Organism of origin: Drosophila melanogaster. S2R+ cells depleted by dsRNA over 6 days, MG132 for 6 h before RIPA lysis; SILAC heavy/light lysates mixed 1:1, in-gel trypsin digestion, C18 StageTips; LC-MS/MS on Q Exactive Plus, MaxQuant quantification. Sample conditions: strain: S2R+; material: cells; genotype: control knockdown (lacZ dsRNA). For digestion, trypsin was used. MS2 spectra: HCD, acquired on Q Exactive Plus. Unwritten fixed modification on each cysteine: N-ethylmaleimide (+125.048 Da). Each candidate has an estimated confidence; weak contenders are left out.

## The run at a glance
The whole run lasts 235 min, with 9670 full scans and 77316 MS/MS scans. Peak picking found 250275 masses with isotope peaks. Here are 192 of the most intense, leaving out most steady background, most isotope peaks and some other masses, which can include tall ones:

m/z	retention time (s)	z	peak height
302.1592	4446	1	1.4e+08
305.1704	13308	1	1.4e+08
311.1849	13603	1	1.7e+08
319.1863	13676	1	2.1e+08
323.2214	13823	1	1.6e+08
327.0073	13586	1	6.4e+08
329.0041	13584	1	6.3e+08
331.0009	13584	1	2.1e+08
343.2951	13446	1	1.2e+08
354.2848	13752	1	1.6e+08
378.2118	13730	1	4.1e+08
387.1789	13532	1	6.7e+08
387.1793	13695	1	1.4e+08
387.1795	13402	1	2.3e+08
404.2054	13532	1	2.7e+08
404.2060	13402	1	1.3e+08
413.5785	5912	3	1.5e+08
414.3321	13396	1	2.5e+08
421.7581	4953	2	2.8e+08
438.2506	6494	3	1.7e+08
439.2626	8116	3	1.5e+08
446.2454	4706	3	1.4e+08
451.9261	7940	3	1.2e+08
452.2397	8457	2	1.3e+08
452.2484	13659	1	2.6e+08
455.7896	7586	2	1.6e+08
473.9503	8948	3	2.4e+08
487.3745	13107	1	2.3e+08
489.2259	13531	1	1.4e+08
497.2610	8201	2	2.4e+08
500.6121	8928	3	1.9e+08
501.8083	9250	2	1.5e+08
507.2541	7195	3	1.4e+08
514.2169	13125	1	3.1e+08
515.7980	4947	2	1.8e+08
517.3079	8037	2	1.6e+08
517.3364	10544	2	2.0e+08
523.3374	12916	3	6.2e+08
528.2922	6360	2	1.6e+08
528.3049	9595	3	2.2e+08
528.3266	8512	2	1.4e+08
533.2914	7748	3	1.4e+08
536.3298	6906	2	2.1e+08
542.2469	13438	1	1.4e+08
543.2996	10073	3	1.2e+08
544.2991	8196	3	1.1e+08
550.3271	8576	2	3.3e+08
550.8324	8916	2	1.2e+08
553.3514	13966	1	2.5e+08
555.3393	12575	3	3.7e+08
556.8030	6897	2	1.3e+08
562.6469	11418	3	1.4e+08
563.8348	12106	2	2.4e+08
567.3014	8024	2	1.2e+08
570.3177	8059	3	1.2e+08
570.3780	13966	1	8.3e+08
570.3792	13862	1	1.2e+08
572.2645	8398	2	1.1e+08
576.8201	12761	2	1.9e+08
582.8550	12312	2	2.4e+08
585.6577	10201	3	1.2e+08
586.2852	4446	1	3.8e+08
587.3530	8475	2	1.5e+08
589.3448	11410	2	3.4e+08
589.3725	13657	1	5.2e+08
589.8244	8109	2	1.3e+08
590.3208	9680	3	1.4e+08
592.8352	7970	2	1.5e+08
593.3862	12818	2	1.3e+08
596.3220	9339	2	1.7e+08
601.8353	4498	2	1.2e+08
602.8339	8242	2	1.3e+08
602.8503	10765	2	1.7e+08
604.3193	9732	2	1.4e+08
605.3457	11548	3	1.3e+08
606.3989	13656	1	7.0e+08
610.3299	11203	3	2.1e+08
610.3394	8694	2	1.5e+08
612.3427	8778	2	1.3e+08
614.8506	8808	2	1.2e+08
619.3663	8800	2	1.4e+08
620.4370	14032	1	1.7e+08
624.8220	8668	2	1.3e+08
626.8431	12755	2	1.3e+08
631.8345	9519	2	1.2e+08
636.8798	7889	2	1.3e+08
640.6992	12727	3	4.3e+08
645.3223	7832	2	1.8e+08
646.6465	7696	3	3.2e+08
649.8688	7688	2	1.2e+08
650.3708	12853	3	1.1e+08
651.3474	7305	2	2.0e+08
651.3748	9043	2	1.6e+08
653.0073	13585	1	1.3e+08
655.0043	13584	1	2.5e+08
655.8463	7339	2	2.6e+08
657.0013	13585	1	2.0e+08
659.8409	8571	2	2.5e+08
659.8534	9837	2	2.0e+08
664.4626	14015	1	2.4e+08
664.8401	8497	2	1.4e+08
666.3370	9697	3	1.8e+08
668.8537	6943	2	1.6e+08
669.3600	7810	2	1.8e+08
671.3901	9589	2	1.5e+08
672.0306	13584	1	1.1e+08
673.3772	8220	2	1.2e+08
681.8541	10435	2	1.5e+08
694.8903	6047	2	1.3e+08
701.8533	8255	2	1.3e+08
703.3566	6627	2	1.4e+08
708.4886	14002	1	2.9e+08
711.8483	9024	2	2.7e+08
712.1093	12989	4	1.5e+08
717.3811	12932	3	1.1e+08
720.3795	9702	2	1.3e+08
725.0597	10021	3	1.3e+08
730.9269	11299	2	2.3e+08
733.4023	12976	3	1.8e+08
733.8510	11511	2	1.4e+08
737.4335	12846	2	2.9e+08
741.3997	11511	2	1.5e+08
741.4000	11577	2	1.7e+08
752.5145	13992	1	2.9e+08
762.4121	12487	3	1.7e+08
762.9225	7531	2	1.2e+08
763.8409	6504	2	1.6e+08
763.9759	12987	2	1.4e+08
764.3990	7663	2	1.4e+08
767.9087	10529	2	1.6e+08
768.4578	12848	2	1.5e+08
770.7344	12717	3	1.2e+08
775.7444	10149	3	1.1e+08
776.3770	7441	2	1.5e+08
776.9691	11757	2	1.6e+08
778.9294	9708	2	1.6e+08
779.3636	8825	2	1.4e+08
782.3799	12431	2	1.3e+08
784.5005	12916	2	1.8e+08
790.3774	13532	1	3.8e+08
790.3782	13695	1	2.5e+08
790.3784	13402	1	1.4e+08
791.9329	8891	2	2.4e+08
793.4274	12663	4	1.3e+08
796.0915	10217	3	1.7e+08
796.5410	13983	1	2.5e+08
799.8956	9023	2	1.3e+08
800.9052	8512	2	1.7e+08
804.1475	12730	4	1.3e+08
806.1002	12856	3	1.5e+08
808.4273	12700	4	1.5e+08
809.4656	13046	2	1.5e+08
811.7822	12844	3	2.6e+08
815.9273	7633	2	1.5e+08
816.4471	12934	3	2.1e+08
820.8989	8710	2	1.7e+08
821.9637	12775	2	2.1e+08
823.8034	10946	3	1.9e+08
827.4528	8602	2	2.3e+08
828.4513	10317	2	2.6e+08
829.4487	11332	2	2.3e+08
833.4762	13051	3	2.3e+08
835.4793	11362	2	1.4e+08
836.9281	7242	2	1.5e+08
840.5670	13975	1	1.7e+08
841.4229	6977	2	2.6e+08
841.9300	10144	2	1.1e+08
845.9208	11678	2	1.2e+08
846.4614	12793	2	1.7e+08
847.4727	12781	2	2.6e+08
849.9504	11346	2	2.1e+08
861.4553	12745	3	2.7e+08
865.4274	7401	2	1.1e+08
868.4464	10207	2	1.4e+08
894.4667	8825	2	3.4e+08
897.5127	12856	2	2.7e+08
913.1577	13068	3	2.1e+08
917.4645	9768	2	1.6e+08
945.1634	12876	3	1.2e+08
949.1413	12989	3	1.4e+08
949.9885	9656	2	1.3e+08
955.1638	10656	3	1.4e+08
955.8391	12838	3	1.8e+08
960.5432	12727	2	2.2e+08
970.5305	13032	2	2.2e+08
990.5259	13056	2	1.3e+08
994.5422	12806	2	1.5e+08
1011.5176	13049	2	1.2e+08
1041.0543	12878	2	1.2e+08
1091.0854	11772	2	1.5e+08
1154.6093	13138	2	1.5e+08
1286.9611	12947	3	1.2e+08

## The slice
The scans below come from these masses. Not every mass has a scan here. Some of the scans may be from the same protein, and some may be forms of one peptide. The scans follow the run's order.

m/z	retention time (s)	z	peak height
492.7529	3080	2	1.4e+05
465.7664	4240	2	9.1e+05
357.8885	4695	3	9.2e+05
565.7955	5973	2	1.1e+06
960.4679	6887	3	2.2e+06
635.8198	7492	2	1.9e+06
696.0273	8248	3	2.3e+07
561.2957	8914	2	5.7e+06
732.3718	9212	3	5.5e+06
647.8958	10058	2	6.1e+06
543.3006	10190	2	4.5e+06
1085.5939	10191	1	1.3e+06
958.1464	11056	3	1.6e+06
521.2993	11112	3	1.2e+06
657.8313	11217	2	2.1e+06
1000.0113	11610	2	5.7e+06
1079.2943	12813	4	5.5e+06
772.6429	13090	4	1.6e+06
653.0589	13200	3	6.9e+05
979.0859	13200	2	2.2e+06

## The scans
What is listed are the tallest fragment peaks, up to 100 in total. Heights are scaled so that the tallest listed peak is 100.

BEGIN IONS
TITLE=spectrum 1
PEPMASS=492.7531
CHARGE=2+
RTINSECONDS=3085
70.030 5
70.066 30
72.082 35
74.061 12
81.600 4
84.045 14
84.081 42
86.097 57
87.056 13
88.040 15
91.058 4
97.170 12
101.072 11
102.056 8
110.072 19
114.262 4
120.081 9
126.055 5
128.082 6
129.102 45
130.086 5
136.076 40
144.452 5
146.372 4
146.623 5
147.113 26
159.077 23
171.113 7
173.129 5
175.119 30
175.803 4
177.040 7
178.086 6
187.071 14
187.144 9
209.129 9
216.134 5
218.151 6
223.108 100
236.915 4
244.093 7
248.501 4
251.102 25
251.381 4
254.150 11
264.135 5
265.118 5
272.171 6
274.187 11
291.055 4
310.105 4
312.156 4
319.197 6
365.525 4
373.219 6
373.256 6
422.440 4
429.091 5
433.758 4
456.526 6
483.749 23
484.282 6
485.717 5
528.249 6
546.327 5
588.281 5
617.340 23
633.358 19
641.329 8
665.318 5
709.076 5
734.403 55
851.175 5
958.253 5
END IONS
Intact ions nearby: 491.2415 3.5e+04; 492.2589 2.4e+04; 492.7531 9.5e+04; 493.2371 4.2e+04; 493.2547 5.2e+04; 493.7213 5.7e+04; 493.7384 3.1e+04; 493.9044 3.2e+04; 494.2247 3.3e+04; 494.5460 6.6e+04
Annotation: 74.061 (imm. T), 84.081 (imm. K-NH3), 86.097 (imm. L/I), 87.056 (imm. N), 129.102 (y(1)-H2O+), 130.086 (y(1)-NH3+), 136.076 (imm. Y), 147.113 (y(1)+), 218.151 (y(2)+), 223.108 (a(2)+), 251.102 (b(2)+), 319.197 (y(3)+), 483.749 (precursor-H2O++), 546.327 (y(5)+), 633.358 (y(6)+), 734.403 (y(7)+)
Best match: SYTSNLTAK
Posterior probability: 0.99
Protein: Serine/threonine-protein kinase ATM (tefu, Q5EAK6)

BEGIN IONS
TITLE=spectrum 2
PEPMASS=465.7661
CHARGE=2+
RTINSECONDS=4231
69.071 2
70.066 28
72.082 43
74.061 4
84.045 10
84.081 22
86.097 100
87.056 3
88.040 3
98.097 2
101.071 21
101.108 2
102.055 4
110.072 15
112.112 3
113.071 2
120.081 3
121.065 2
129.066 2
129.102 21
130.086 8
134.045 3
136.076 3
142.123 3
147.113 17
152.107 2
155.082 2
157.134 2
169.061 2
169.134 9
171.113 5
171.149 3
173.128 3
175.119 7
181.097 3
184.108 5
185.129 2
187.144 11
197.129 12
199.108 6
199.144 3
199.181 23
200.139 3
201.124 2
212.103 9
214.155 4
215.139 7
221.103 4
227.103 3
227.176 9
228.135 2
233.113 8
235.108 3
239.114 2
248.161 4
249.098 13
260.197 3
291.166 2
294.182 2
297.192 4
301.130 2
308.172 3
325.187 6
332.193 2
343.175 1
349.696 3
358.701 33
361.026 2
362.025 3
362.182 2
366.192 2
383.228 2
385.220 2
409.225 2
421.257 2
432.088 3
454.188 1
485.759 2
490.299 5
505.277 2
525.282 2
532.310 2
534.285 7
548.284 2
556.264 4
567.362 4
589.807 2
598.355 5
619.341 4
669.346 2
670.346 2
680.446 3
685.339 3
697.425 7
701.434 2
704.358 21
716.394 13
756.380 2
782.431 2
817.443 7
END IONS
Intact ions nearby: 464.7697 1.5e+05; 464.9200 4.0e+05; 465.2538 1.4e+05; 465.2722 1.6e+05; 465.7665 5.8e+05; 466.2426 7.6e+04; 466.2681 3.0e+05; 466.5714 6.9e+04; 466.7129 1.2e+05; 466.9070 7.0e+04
Annotation: 84.045 (imm. Q-NH3), 84.081 (imm. K-NH3), 86.097 (imm. L/I), 88.040 (imm. D), 101.071 (imm. Q), 101.108 (imm. K), 129.102 (y(1)-H2O+), 130.086 (y(1)-NH3+), 147.113 (y(1)+), 199.181 (a(2)+), 227.176 (b(2)+), 291.166 (y(3)+), 409.225 (y(8)++), 532.310 (y(5)+), 704.358 (y(7)+), 817.443 (y(8)+)
Best match: ILGDLQSGK
Posterior probability: 0.98
Protein: Serine/threonine-protein kinase ATM (tefu, Q5EAK6)

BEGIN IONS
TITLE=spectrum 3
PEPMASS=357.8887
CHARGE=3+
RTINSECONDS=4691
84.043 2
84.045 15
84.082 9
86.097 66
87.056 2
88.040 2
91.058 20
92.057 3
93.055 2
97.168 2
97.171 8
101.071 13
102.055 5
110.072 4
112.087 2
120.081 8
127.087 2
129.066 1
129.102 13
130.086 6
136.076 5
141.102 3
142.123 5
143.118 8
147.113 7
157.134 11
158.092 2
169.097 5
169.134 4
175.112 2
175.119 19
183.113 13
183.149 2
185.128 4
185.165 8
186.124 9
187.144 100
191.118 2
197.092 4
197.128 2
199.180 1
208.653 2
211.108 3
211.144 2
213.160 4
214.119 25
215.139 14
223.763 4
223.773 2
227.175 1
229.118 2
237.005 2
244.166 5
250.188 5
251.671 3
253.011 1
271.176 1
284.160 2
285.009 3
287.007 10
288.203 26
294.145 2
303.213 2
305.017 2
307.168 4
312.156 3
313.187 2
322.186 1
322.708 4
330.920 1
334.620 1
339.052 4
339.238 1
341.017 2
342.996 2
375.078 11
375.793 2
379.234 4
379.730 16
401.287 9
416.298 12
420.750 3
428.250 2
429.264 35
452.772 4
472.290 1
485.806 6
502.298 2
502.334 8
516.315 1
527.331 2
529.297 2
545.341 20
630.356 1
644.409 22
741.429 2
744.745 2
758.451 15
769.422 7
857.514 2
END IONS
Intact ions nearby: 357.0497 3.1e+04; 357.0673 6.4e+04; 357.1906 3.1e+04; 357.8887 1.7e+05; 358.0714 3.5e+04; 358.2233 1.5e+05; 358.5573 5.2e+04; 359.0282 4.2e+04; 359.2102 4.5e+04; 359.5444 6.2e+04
Annotation: 84.045 (imm. E-H2O), 84.082 (imm. K-NH3), 86.097 (imm. L/I), 87.056 (imm. N), 102.055 (imm. E), 112.087 (imm. R-NH3), 129.102 (y(1)-H2O+), 130.086 (y(1)-NH3+), 147.113 (y(1)+), 185.165 (internal-IV-CO), 186.124 (internal-VN-CO), 187.144 (a(2)+), 197.128 (b(2)-H2O+), 208.653 (y(3)++), 211.108 (internal-VE-H2O), 213.160 (internal-IV), 214.119 (internal-VN), 215.139 (b(2)+), 229.118 (internal-VE), 303.213 (y(2)+), 313.187 (internal-VNV), 322.708 (y(5)++), 379.730 (y(6)++), 416.298 (y(3)+), 420.750 (y(7)-NH3++), 428.250 (b(4)+), 429.264 (y(7)++), 485.806 (y(8)++), 527.331 (y(4)-H2O+), 545.341 (y(4)+), 644.409 (y(5)+), 741.429 (y(6)-NH3+), 758.451 (y(6)+), 857.514 (y(7)+)
Best match: TIVNVEIRK
Posterior probability: 0.99
Protein: Serine/threonine-protein kinase ATM (tefu, Q5EAK6)

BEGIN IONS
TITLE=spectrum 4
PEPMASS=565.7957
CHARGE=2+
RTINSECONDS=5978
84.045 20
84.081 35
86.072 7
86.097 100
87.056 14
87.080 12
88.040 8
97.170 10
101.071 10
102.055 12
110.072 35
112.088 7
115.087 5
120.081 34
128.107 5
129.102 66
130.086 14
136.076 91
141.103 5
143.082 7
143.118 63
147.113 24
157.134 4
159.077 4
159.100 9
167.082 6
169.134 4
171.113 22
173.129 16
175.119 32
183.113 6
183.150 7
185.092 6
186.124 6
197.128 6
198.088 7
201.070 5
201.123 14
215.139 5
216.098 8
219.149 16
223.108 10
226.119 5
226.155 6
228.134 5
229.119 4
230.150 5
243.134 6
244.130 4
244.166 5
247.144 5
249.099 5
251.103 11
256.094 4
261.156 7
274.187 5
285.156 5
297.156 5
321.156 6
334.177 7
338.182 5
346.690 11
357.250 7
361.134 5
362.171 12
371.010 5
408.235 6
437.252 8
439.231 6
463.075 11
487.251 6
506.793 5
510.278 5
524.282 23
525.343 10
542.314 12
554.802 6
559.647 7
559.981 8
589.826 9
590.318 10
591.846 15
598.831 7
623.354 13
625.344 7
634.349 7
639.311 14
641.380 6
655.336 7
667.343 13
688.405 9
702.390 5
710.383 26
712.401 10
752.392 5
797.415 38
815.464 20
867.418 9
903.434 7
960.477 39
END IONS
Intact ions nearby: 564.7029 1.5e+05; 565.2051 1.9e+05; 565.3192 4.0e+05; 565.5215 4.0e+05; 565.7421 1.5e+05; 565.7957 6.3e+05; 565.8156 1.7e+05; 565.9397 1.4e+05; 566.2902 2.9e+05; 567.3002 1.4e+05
Annotation: 86.097 (imm. L/I), 112.088 (imm. R-NH3), 136.076 (imm. Y), 143.118 (a(2)+), 171.113 (b(2)+), 175.119 (y(1)+), 274.187 (y(2)+), 334.177 (b(3)+), 346.690 (y(6)-H2O++), 437.252 (y(3)+), 524.282 (y(4)+), 623.354 (y(5)+), 710.383 (y(6)+), 797.415 (y(7)+), 960.477 (y(8)+)
Best match: GIYSSVSYVR
Posterior probability: 0.99
Protein: Serine/threonine-protein kinase ATM (tefu, Q5EAK6)

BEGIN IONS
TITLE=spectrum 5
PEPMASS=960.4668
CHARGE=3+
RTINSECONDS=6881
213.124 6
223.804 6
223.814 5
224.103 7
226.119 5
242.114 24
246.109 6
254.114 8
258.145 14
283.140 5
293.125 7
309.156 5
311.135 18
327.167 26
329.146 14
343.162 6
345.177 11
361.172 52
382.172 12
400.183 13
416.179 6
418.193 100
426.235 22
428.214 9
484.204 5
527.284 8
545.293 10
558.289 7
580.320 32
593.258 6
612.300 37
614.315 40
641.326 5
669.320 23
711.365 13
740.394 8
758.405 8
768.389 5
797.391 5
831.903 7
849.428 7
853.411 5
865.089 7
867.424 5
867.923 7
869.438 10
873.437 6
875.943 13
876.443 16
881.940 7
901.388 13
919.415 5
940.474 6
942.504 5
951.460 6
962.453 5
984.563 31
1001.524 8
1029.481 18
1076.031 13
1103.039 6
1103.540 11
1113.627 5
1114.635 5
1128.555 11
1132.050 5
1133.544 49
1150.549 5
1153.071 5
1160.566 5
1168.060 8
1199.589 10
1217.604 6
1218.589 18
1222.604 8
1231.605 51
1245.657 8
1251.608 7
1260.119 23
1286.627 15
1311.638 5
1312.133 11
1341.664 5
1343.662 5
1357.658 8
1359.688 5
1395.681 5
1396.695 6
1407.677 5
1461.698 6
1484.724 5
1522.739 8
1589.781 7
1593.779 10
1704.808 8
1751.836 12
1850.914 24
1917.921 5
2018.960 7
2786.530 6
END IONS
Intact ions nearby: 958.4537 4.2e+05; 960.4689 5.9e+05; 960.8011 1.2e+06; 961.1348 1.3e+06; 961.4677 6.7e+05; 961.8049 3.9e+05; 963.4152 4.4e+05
Annotation: 224.103 (internal-GPS-H2O), 242.114 (internal-GPS), 246.109 (y(3)-H2O+), 258.145 (b(3)+), 327.167 (b(4)-H2O+), 329.146 (internal-GGVD), 343.162 (y(4)-H2O+), 345.177 (b(4)+), 361.172 (y(4)+), 400.183 (y(5)-H2O+), 416.179 (internal-KGDD), 418.193 (y(5)+), 426.235 (b(5)-H2O+), 428.214 (internal-DKPS), 527.284 (b(6)-H2O+), 545.293 (b(6)+), 593.258 (internal-PSSSYA), 614.315 (y(7)+), 641.326 (b(8)-H2O+), 740.394 (b(9)-H2O+), 758.405 (b(9)+), 797.391 (b(17)++), 831.903 (b(18)-H2O++), 867.424 (b(19)-H2O++), 867.923 (b(19)-H2O++ isotope), 873.437 (b(10)+), 901.388 (y(10)+), 1001.524 (b(11)+), 1029.481 (y(11)+), 1076.031 (b(23)++), 1128.555 (y(12)+), 1133.544 (b(24)++), 1168.060 (y(25)++), 1199.589 (y(13)+), 1218.589 (y(26)++), 1222.604 (b(26)-H2O++), 1231.605 (b(26)++), 1251.608 (b(27)-NH3++), 1260.119 (b(27)++), 1286.627 (y(14)+), 1311.638 (y(28)++), 1312.133 (y(28)++ isotope), 1341.664 (b(15)-H2O+), 1357.658 (y(15)+), 1359.688 (b(15)+), 1395.681 (b(30)++), 1396.695 (y(30)++), 1522.739 (b(16)+), 1593.779 (b(17)+), 1751.836 (b(19)+), 1850.914 (b(20)+)
Best match: SAVSVTGGVDKPSSSYASAVKGDDPVGPSSA
Posterior probability: 0.99
Protein: Autophagy-related 18a, isoform E (Atg18a, M9PER1)

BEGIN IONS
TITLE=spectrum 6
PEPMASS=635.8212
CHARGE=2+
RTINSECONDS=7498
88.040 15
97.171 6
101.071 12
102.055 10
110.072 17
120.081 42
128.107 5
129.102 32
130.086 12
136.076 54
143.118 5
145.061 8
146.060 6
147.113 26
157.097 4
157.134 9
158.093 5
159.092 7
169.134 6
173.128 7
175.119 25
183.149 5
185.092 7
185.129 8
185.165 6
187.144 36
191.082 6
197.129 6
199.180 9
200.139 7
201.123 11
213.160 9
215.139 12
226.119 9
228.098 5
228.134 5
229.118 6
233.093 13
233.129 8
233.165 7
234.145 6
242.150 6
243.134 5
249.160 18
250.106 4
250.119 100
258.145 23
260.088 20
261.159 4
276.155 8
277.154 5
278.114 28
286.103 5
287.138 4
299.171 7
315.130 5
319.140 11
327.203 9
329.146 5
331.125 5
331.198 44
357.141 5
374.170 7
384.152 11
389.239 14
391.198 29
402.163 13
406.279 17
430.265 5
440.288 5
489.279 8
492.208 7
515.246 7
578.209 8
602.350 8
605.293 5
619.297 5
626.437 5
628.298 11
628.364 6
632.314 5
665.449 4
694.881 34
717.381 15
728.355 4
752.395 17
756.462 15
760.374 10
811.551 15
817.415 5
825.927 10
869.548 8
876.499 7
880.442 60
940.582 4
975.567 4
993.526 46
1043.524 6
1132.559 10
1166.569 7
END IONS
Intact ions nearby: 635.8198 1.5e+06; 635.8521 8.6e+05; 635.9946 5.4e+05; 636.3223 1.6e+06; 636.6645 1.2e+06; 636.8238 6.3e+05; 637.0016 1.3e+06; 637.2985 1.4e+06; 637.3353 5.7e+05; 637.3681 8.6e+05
Annotation: 88.040 (imm. D), 102.055 (imm. E), 129.102 (y(1)-H2O+), 130.086 (y(1)-NH3+), 136.076 (imm. Y), 147.113 (y(1)+), 250.119 (a(2)+), 258.145 (y(2)-H2O+), 276.155 (y(2)+), 278.114 (b(2)+), 327.203 (internal-NVL), 329.146 (internal-DNV), 374.170 (b(3)-NH3+), 389.239 (y(3)+), 391.198 (b(3)+), 492.208 (internal-YDNV), 602.350 (y(5)+), 717.381 (y(6)+), 880.442 (y(7)+), 993.526 (y(8)+)
Best match: NYLYDNVLEK
Posterior probability: 0.99
Protein: Serine/threonine-protein kinase ATM (tefu, Q5EAK6)

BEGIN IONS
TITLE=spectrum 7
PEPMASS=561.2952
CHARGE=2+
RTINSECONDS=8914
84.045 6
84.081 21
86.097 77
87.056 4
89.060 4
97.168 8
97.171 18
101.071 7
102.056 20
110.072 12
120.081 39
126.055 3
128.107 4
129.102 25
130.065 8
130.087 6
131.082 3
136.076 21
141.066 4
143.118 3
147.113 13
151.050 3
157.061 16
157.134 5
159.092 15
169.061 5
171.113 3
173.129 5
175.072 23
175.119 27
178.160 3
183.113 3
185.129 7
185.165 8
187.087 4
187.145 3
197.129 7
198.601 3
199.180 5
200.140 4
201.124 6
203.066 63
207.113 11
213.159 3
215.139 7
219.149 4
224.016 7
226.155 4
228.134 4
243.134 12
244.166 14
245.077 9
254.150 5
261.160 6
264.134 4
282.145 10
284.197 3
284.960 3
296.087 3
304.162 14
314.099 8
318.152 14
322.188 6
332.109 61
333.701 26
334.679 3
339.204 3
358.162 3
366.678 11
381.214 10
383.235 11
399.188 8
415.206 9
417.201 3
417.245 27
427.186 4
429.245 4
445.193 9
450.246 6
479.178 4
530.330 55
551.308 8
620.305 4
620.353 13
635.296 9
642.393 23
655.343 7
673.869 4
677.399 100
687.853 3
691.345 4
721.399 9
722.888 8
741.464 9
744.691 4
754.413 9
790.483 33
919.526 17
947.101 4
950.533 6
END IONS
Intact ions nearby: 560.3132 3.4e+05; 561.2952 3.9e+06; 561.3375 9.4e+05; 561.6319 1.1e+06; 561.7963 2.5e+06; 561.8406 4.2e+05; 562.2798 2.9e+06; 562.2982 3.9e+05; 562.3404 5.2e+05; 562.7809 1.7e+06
Annotation: 84.045 (imm. E-H2O), 86.097 (imm. L/I), 102.056 (imm. E), 120.081 (imm. F), 175.072 (a(2)+), 175.119 (y(1)+), 203.066 (b(2)+), 215.139 (internal-EL-CO), 243.134 (internal-EL), 245.077 (internal-DE), 261.160 (internal-LF), 304.162 (y(2)+), 314.099 (b(3)-H2O+), 332.109 (b(3)+), 339.204 (y(5)++), 358.162 (internal-DEL), 417.201 (a(4)+), 417.245 (y(3)+), 427.186 (b(4)-H2O+), 445.193 (b(4)+), 530.330 (y(4)+), 677.399 (y(5)+), 790.483 (y(6)+), 919.526 (y(7)+)
Best match: SDELFLIER
Posterior probability: 0.99
Protein: Autophagy-related 18a, isoform E (Atg18a, M9PER1)

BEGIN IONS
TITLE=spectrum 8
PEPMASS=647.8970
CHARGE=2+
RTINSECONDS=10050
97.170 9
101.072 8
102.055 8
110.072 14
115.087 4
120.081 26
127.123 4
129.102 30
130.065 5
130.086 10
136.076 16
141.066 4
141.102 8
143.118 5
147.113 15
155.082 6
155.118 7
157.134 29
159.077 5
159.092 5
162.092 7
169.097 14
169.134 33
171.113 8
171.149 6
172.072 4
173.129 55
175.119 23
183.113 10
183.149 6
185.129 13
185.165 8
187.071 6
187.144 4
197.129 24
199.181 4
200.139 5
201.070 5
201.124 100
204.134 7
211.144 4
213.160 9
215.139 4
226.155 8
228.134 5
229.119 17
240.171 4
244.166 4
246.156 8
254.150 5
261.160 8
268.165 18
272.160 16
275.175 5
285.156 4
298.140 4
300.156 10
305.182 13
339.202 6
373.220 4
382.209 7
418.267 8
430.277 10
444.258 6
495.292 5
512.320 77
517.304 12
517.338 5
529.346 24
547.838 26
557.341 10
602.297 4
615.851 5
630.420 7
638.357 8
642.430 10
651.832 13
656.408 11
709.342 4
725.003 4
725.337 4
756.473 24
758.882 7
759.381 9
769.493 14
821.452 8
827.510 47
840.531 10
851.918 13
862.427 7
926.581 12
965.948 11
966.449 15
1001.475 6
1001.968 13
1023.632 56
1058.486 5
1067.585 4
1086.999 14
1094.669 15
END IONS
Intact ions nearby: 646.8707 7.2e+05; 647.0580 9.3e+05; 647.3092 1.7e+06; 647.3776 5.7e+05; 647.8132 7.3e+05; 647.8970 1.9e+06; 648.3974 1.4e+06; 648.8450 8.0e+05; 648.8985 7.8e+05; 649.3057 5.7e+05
Annotation: 141.102 (internal-AP-CO), 143.118 (internal-VA-CO), 157.134 (internal-IA-CO), 169.097 (internal-AP), 169.134 (internal-PV-CO), 171.113 (internal-VA), 173.129 (a(2)+), 175.119 (y(1)+), 183.113 (b(2)-H2O+), 185.129 (internal-IA), 185.165 (internal-IV-CO), 197.129 (internal-PV), 200.139 (internal-NI-CO), 201.124 (b(2)+), 213.160 (internal-IV), 228.134 (internal-NI), 244.166 (a(3)+), 246.156 (y(2)+), 254.150 (b(3)-H2O+), 268.165 (internal-APV), 272.160 (b(3)+), 285.156 (internal-VAN), 339.202 (internal-APVA), 382.209 (internal-PVAN), 430.277 (y(4)+), 495.292 (internal-PVANI), 512.320 (y(10)++), 529.346 (y(5)+), 547.838 (y(11)++), 642.430 (y(6)+), 756.473 (y(7)+), 827.510 (y(8)+), 926.581 (y(9)+), 1023.632 (y(10)+), 1094.669 (y(11)+)
Best match: SIAPVANIVAIAR
Posterior probability: 0.99
Protein: RE36502p (CG12877, Q5BIE2)
Probable co-eluting peptide: GEGPIALVLAPTR, charge 2, m/z 647.38; its peaks: 187.071 (b(2)+), 373.220 (y(3)+), 444.258 (y(4)+), 557.341 (y(5)+), 656.408 (y(6)+), 769.493 (y(7)+), 840.531 (y(8)+)

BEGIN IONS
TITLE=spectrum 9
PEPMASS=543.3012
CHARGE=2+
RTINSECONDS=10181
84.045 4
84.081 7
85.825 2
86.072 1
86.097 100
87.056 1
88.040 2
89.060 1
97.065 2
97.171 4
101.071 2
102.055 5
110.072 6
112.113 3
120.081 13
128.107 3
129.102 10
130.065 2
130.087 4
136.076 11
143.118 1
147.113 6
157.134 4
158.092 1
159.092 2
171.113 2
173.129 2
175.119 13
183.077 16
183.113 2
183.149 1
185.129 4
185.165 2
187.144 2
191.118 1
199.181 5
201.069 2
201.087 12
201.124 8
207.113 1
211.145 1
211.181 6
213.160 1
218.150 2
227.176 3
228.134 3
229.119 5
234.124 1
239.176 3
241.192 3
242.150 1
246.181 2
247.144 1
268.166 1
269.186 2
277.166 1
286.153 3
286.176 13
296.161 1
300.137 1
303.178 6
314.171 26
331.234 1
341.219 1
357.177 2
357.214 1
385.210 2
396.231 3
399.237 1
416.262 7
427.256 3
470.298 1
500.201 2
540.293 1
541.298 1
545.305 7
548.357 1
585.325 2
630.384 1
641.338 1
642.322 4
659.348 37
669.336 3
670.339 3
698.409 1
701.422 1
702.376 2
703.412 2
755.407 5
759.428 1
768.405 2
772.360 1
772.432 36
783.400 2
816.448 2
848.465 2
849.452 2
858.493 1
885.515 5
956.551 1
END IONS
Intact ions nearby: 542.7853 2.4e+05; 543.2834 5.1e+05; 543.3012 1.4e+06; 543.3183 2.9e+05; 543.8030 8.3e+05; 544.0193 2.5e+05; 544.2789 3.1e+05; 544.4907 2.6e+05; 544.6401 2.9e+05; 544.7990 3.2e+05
Annotation: 84.045 (imm. E-H2O), 86.097 (imm. L/I), 87.056 (imm. N), 101.071 (imm. Q), 102.055 (a(1)+), 157.134 (internal-AL-CO), 158.092 (y(1)-NH3+), 175.119 (y(1)+), 183.077 (b(2)-H2O+), 185.129 (internal-AL), 199.181 (internal-LL-CO), 201.087 (b(2)+), 227.176 (internal-LL), 228.134 (internal-LN), 242.150 (internal-IQ), 286.153 (y(2)-NH3+), 286.176 (a(3)+), 296.161 (b(3)-H2O+), 303.178 (y(2)+), 314.171 (b(3)+), 341.219 (internal-LLN), 357.177 (internal-LNE), 399.237 (y(3)-NH3+), 416.262 (y(3)+), 427.256 (b(4)+), 541.298 (b(5)+), 545.305 (y(4)+), 641.338 (y(5)-H2O+), 642.322 (y(5)-NH3+), 659.348 (y(5)+), 670.339 (b(6)+), 755.407 (y(6)-NH3+), 772.432 (y(6)+), 885.515 (y(7)+), 956.551 (y(8)+)
Best match: (ac)-SALLNEIQR
Posterior probability: 0.99
Protein: Serine/threonine-protein kinase ATM (tefu, Q5EAK6)
Probable co-eluting peptide: IKDIIDLDEQILAK, charge 3, m/z 542.98; its peaks: 147.113 (y(1)+), 218.150 (y(2)+), 331.234 (y(3)+), 357.214 (b(3)+), 470.298 (b(4)+), 698.409 (b(6)+), 701.422 (y(6)+), 816.448 (y(7)+)

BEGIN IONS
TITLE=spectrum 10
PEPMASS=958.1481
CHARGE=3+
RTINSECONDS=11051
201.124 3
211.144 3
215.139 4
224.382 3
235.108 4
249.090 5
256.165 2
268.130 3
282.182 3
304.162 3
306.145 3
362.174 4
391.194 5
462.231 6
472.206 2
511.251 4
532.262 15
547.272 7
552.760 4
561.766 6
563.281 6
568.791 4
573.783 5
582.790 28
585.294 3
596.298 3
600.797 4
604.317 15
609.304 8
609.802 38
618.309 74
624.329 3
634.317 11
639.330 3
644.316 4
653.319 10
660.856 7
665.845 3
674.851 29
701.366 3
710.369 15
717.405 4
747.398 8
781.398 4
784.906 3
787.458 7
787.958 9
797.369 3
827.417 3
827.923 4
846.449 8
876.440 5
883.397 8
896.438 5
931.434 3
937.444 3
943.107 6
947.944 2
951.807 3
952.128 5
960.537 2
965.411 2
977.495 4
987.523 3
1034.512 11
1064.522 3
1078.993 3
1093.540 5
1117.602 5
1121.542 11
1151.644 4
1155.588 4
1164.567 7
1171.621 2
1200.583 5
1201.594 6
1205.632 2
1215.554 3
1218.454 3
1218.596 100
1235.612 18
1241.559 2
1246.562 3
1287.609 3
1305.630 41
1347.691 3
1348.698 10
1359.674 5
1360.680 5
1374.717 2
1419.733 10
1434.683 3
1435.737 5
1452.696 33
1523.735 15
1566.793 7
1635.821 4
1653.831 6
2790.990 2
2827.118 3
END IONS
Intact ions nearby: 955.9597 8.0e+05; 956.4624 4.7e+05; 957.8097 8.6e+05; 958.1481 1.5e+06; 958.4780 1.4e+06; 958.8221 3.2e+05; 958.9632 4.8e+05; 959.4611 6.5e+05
Annotation: 211.144 (internal-IP), 235.108 (internal-FS), 249.090 (b(2)+), 256.165 (internal-LAA), 282.182 (internal-IPA), 304.162 (y(2)+), 306.145 (internal-AFS), 362.174 (b(3)+), 391.194 (y(3)+), 462.231 (y(4)+), 472.206 (internal-PSGTE), 547.272 (b(10)++), 552.760 (y(11)-NH3++), 563.281 (y(5)+), 573.783 (b(11)-H2O++), 582.790 (b(11)++), 600.797 (y(12)-H2O++), 609.304 (b(12)-H2O++), 609.802 (y(12)++), 618.309 (b(12)++), 634.317 (y(6)+), 644.316 (y(13)-H2O++), 653.319 (y(13)++), 665.845 (b(13)-H2O++), 674.851 (b(13)++), 701.366 (b(14)-H2O++), 710.369 (b(14)++), 747.398 (y(7)+), 827.417 (b(16)++), 827.923 (b(16)++ isotope), 876.440 (y(8)+), 883.397 (b(8)+), 951.807 (precursor-H2O+++), 952.128 (precursor-NH3+++), 977.495 (y(9)+), 1034.512 (y(10)+), 1093.540 (b(10)+), 1121.542 (y(11)+), 1164.567 (b(11)+), 1200.583 (y(12)-H2O+), 1201.594 (y(12)-H2O+ isotope), 1218.596 (y(12)+), 1235.612 (b(12)+), 1287.609 (y(13)-H2O+), 1305.630 (y(13)+), 1348.698 (b(13)+), 1419.733 (b(14)+), 1434.683 (y(14)-H2O+), 1452.696 (y(14)+), 1523.735 (y(15)+), 1566.793 (b(15)+), 1635.821 (b(16)-H2O+), 1653.831 (b(16)+)
Best match: TM(ox)IPAHDTPLAALAFSPSGTEIATASER with an M+1 precursor
Posterior probability: 0.99
Protein: Autophagy-related 18a, isoform E (Atg18a, M9PER1)

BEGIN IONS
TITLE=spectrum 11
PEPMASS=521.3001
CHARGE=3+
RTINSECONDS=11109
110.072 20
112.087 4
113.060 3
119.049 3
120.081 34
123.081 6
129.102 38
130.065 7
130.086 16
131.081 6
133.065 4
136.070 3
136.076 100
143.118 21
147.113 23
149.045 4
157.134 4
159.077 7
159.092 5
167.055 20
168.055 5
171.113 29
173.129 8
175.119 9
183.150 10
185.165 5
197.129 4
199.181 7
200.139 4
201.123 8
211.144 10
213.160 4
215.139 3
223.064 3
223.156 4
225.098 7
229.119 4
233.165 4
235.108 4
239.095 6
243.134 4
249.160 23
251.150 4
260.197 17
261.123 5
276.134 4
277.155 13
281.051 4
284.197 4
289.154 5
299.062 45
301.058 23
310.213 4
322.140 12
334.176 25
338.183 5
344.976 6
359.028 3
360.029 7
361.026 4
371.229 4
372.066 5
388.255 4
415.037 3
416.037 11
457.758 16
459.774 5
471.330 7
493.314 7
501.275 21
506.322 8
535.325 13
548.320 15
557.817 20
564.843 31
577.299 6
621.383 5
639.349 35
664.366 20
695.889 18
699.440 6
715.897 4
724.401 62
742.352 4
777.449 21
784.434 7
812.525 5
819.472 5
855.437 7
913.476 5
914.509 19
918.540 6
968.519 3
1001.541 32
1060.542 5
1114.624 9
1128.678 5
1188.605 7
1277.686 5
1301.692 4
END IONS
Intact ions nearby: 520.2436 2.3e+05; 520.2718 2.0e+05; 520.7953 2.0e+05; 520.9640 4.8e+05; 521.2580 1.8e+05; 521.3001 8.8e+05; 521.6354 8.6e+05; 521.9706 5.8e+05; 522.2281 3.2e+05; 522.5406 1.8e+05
Annotation: 110.072 (imm. H), 120.081 (imm. F), 129.102 (y(1)-H2O+), 130.086 (y(1)-NH3+), 136.076 (imm. Y), 143.118 (a(2)+), 147.113 (y(1)+), 171.113 (b(2)+), 173.129 (internal-LS-CO), 201.123 (internal-LS), 215.139 (internal-IE-CO), 223.156 (internal-HI-CO), 225.098 (internal-SH), 243.134 (internal-IE), 249.160 (internal-LY-CO), 251.150 (internal-HI), 260.197 (y(2)+), 276.134 (internal-FQ), 277.155 (internal-LY), 284.197 (b(3)+), 334.176 (internal-GLY), 338.183 (internal-LSH), 371.229 (y(3)-NH3+), 388.255 (y(3)+), 457.758 (y(7)++), 501.275 (y(8)++), 535.325 (y(4)+), 557.817 (y(9)++), 639.349 (y(10)++), 664.366 (y(5)+), 695.889 (y(11)++), 724.401 (y(12)++), 777.449 (y(6)+), 784.434 (b(7)+), 914.509 (y(7)+), 1001.541 (y(8)+), 1114.624 (y(9)+), 1277.686 (y(10)+), 1301.692 (b(11)+)
Best match: IGLYLSHIEFQLK with an M+1 precursor
Posterior probability: 0.99
Protein: Serine/threonine-protein kinase ATM (tefu, Q5EAK6)

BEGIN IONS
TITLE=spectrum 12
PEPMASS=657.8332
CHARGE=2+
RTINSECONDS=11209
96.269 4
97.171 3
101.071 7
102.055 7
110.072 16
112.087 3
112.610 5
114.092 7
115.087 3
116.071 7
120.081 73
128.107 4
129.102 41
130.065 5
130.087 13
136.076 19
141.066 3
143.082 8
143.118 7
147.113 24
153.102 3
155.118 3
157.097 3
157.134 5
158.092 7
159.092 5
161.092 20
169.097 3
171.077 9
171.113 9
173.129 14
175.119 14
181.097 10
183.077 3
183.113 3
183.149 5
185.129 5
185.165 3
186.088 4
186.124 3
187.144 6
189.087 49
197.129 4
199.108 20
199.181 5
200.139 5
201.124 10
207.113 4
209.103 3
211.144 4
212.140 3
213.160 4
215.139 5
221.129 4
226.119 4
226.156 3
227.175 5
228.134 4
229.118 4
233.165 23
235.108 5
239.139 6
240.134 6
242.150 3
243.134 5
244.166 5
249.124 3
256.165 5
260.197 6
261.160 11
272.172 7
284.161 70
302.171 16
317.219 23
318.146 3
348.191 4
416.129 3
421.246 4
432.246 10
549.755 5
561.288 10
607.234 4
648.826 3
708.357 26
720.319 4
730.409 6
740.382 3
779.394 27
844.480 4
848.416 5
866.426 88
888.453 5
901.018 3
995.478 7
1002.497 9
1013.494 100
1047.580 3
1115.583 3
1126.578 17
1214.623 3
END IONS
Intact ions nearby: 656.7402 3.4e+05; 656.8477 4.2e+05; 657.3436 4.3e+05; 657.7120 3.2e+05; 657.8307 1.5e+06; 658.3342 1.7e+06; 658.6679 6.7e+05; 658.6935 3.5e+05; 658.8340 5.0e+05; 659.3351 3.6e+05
Annotation: 102.055 (imm. E), 120.081 (imm. F), 129.102 (y(1)-H2O+), 130.087 (y(1)-NH3+), 143.118 (internal-GI-CO), 147.113 (y(1)+), 161.092 (a(2)+), 171.077 (b(2)-H2O+), 171.113 (internal-GI), 173.129 (internal-SI-CO), 183.113 (internal-SI-H2O), 189.087 (b(2)+), 201.124 (internal-SI), 207.113 (internal-FS-CO), 233.165 (internal-IF-CO), 235.108 (internal-FS), 260.197 (y(2)+), 261.160 (internal-IF), 284.161 (b(3)-H2O+), 302.171 (b(3)+), 317.219 (y(3)+), 348.191 (internal-SIF), 432.246 (y(4)+), 561.288 (y(5)+), 648.826 (precursor-H2O++), 708.357 (y(6)+), 779.394 (y(7)+), 848.416 (y(8)-H2O+), 866.426 (y(8)+), 995.478 (y(9)-H2O+), 1013.494 (y(9)+), 1126.578 (y(10)+)
Best match: TSIFSAFEDGIK
Posterior probability: 0.99
Protein: Serine/threonine-protein kinase ATM (tefu, Q5EAK6)

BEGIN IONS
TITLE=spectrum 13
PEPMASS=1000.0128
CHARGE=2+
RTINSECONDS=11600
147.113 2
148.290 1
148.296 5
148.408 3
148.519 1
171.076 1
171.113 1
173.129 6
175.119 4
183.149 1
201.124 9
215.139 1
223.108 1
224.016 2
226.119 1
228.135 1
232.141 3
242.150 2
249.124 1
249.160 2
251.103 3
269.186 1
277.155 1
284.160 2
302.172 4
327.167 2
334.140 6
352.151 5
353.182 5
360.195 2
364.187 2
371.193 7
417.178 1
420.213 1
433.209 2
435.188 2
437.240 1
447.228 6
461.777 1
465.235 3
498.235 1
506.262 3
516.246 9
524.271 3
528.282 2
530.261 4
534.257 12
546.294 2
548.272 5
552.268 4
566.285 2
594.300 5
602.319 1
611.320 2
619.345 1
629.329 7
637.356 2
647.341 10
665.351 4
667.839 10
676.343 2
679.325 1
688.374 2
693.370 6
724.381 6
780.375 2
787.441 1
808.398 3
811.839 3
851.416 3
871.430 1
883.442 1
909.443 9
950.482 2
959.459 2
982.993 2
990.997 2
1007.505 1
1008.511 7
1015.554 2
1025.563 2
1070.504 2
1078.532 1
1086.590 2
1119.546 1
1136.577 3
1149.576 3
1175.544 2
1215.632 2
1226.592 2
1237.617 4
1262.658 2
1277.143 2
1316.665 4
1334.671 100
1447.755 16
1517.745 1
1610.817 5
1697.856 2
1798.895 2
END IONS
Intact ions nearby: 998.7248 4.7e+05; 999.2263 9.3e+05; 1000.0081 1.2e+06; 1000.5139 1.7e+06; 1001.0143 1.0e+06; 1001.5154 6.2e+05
Annotation: 173.129 (a(2)+), 175.119 (y(1)+), 201.124 (b(2)+), 223.108 (internal-SY-CO), 228.135 (internal-QV), 232.141 (y(2)+), 249.160 (internal-YL-CO), 251.103 (internal-SY), 277.155 (internal-YL), 284.160 (b(3)-H2O+), 302.172 (b(3)+), 327.167 (internal-PTQ), 334.140 (internal-TSY-H2O), 352.151 (internal-TSY), 364.187 (internal-SYL), 371.193 (b(4)-H2O+), 447.228 (y(4)+), 465.235 (internal-TSYL), 524.271 (a(5)+), 534.257 (b(5)-H2O+), 552.268 (b(5)+), 594.300 (y(5)+), 637.356 (a(6)+), 647.341 (b(6)-H2O+), 665.351 (b(6)+), 667.839 (y(12)++), 676.343 (y(6)-NH3+), 693.370 (y(6)+), 724.381 (y(13)++), 808.398 (y(7)+), 909.443 (y(8)+), 990.997 (precursor-H2O++), 1008.511 (y(9)+), 1119.546 (y(10)-NH3+), 1136.577 (y(10)+), 1237.617 (y(11)+), 1316.665 (y(12)-H2O+), 1334.671 (y(12)+), 1447.755 (y(13)+), 1610.817 (y(14)+), 1697.856 (y(15)+), 1798.895 (y(16)+)
Best match: TVTSYLPTQVTDVFSQGR
Posterior probability: 0.99
Protein: Autophagy-related 18a, isoform E (Atg18a, M9PER1)

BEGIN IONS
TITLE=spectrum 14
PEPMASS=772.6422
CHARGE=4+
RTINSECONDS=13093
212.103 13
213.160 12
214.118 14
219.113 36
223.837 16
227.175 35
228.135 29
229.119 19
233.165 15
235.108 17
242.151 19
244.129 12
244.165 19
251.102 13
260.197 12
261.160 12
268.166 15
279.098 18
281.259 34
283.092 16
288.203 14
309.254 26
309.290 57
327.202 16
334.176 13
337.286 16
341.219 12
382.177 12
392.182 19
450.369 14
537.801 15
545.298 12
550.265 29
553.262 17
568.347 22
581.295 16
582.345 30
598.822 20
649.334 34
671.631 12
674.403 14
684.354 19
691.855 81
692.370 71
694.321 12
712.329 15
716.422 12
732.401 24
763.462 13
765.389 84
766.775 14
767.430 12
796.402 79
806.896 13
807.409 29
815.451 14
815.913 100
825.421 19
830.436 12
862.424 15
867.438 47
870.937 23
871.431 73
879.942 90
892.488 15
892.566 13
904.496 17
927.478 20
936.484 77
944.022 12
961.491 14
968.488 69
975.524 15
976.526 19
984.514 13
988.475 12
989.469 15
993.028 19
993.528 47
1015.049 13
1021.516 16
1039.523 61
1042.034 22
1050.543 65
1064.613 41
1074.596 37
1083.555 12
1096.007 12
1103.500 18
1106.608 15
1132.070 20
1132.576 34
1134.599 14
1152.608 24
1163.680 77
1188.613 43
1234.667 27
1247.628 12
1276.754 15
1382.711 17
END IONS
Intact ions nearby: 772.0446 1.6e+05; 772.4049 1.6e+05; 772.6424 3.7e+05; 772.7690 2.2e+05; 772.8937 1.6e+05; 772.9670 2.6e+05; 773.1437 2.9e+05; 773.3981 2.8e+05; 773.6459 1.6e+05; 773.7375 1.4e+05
Annotation: 219.113 (b(2)+), 244.129 (internal-SGV), 382.177 (b(3)+), 392.182 (internal-LYD), 598.822 (y(10)++), 691.855 (y(12)++), 694.321 (b(7)-H2O+), 712.329 (b(7)+), 765.389 (y(13)++), 807.409 (b(8)-H2O+), 815.913 (y(14)++), 825.421 (b(8)+), 870.937 (y(15)-H2O++), 871.431 (y(15)-NH3++), 879.942 (y(15)++), 927.478 (y(16)-H2O++), 936.484 (y(16)++), 984.514 (y(17)-NH3++), 988.475 (b(9)+), 993.028 (y(17)++), 1042.034 (y(18)-NH3++), 1050.543 (y(18)++), 1083.555 (y(9)+), 1103.500 (b(10)+), 1132.070 (y(19)++), 1132.576 (y(19)++ isotope), 1188.613 (y(20)++), 1382.711 (y(12)+)
Best match: AFYSSGVLYDILQTFGELSEEALHNRK
Posterior probability: 0.99
Protein: IP15869p (Q29QY8)

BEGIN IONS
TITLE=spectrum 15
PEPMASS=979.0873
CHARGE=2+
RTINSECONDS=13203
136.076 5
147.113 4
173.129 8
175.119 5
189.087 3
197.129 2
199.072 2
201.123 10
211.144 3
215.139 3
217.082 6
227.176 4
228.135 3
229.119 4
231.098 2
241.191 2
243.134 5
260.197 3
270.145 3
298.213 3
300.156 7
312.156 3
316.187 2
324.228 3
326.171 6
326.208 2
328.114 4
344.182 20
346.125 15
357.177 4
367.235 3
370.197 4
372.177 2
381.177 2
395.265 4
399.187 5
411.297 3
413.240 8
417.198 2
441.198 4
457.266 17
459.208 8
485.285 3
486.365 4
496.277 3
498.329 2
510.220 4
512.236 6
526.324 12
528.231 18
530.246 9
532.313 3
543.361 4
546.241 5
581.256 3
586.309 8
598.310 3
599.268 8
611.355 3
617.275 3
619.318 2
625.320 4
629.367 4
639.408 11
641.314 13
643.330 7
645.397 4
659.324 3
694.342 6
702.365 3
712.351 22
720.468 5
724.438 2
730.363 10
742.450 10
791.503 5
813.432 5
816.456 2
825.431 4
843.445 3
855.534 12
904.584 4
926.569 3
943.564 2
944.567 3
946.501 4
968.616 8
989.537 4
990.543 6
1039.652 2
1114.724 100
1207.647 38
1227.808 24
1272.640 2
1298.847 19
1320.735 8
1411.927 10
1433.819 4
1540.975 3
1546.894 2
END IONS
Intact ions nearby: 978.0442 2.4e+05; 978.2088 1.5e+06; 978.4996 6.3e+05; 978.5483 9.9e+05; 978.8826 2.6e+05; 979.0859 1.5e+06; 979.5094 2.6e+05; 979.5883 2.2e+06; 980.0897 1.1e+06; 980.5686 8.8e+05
Annotation: 147.113 (y(1)+), 173.129 (a(2)+), 189.087 (internal-SE-CO), 199.072 (internal-SE-H2O), 201.123 (b(2)+), 211.144 (internal-LP), 215.139 (internal-EL-CO), 217.082 (internal-SE), 227.176 (internal-IL), 243.134 (internal-EL), 260.197 (y(2)+), 270.145 (b(3)-H2O+), 298.213 (internal-LAL), 324.228 (internal-LPI), 328.114 (internal-SEE-H2O), 346.125 (internal-SEE), 372.177 (internal-EEL), 395.265 (internal-LALP), 399.187 (b(4)-H2O+), 417.198 (b(4)+), 459.208 (internal-ISEE), 486.365 (y(4)+), 528.231 (b(5)-H2O+), 546.241 (b(5)+), 629.367 (internal-PILASF), 641.314 (b(6)-H2O+), 659.324 (b(6)+), 702.365 (a(7)+), 712.351 (b(7)-H2O+), 720.468 (y(6)+), 730.363 (b(7)+), 791.503 (y(7)+), 825.431 (b(8)-H2O+), 843.445 (b(8)+), 904.584 (y(8)+), 926.569 (y(17)-H2O++), 1114.724 (y(10)+), 1227.808 (y(11)+), 1298.847 (y(12)+), 1411.927 (y(13)+), 1540.975 (y(14)+)
Best match: SISEELALPILASFLLIK
Posterior probability: 0.99
Protein: Serine/threonine-protein kinase ATM (tefu, Q5EAK6)
Probable co-eluting peptide: DIALLLLPFFSADGIVVR, charge 2, m/z 980.07; its peaks: 175.119 (y(1)+), 229.119 (b(2)+), 300.156 (b(3)+), 413.240 (b(4)+), 526.324 (b(5)+), 543.361 (y(5)+), 639.408 (b(6)+), 816.456 (y(8)+), 1207.647 (y(11)+), 1320.735 (y(12)+), 1433.819 (y(13)+), 1546.894 (y(14)+)

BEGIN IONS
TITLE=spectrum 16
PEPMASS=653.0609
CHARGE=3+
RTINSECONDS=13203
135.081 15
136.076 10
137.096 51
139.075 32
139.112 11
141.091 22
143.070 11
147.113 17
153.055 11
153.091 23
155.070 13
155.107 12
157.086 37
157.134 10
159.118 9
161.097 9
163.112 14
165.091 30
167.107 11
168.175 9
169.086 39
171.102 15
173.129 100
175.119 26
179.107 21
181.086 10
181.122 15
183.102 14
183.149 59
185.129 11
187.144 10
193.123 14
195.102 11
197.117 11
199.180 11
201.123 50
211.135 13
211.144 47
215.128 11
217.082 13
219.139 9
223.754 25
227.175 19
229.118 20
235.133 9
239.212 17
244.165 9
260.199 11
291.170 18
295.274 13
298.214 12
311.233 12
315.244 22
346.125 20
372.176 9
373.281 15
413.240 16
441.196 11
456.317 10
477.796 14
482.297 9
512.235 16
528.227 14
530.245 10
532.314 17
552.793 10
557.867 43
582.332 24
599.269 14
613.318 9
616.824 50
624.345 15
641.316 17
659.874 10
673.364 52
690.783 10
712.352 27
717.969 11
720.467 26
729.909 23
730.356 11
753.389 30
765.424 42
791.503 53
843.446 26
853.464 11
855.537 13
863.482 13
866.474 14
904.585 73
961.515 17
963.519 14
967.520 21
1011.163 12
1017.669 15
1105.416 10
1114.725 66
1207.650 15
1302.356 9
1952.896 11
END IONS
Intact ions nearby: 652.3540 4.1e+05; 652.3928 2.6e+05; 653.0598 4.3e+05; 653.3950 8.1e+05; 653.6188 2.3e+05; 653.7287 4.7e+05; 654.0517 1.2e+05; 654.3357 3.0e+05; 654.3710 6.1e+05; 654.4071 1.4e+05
The same neutral mass as scan 15, in a different charge state and at about the same time. Shared peaks include scan 15's b(7)+, b(8)+, y(1)+, y(2)+, y(6)+, y(7)+, y(8)+ and y(10)+.
Annotation: 147.113 (y(1)+), 173.129 (a(2)+), 187.144 (y(3)++), 201.123 (b(2)+), 260.199 (y(2)+), 298.214 (internal-LAL), 346.125 (internal-SEE), 372.176 (internal-EEL), 373.281 (y(3)+), 482.297 (internal-PILAS), 528.227 (b(5)-H2O+), 557.867 (y(10)++), 641.316 (b(6)-H2O+), 712.352 (b(7)-H2O+), 720.467 (y(6)+), 730.356 (b(7)+), 791.503 (y(7)+), 843.446 (b(8)+), 904.585 (y(8)+), 1017.669 (y(9)+), 1114.725 (y(10)+)
Best match: SISEELALPILASFLLIK
Posterior probability: 0.99
Protein: Serine/threonine-protein kinase ATM (tefu, Q5EAK6)

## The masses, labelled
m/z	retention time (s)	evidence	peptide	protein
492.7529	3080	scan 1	SYTSNLTAK	tefu
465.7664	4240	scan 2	ILGDLQSGK	tefu
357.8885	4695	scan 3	TIVNVEIRK	tefu
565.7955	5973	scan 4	GIYSSVSYVR	tefu
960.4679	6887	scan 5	SAVSVTGGVDKPSSSYASAVKGDDPVGPSSA	Atg18a
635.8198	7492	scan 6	NYLYDNVLEK	tefu
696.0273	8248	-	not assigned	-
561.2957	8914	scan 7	SDELFLIER	Atg18a
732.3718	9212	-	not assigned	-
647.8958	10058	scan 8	SIAPVANIVAIAR	RE36502p (Q5BIE2)
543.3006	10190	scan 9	(ac)-SALLNEIQR	tefu
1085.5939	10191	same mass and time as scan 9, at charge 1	(ac)-SALLNEIQR	tefu
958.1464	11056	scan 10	TM(ox)IPAHDTPLAALAFSPSGTEIATASER with an M+1 precursor	Atg18a
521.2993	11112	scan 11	IGLYLSHIEFQLK with an M+1 precursor	tefu
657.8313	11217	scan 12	TSIFSAFEDGIK	tefu
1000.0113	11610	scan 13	TVTSYLPTQVTDVFSQGR	Atg18a
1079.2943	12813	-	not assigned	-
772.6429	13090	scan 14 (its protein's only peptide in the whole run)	AFYSSGVLYDILQTFGELSEEALHNRK	IP15869p (Q29QY8) (rests on one peptide)
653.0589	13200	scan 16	SISEELALPILASFLLIK	tefu
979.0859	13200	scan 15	SISEELALPILASFLLIK	tefu

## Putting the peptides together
- Scans 1, 2, 3, 4, 6, 9, 11, 12, 15 and 16: 9 peptides of Serine/threonine-protein kinase ATM (tefu, Q5EAK6). These scans cover residues 2-19, 87-96, 118-129, 148-157, 316-324, 714-726, 911-919 and 1131-1148 of its 2767 residues.
- Scans 5, 7, 10 and 13: 4 peptides of Autophagy-related 18a, isoform E (Atg18a, M9PER1). These scans cover residues 54-62, 177-204, 290-307 and 417-447 of its 447 residues.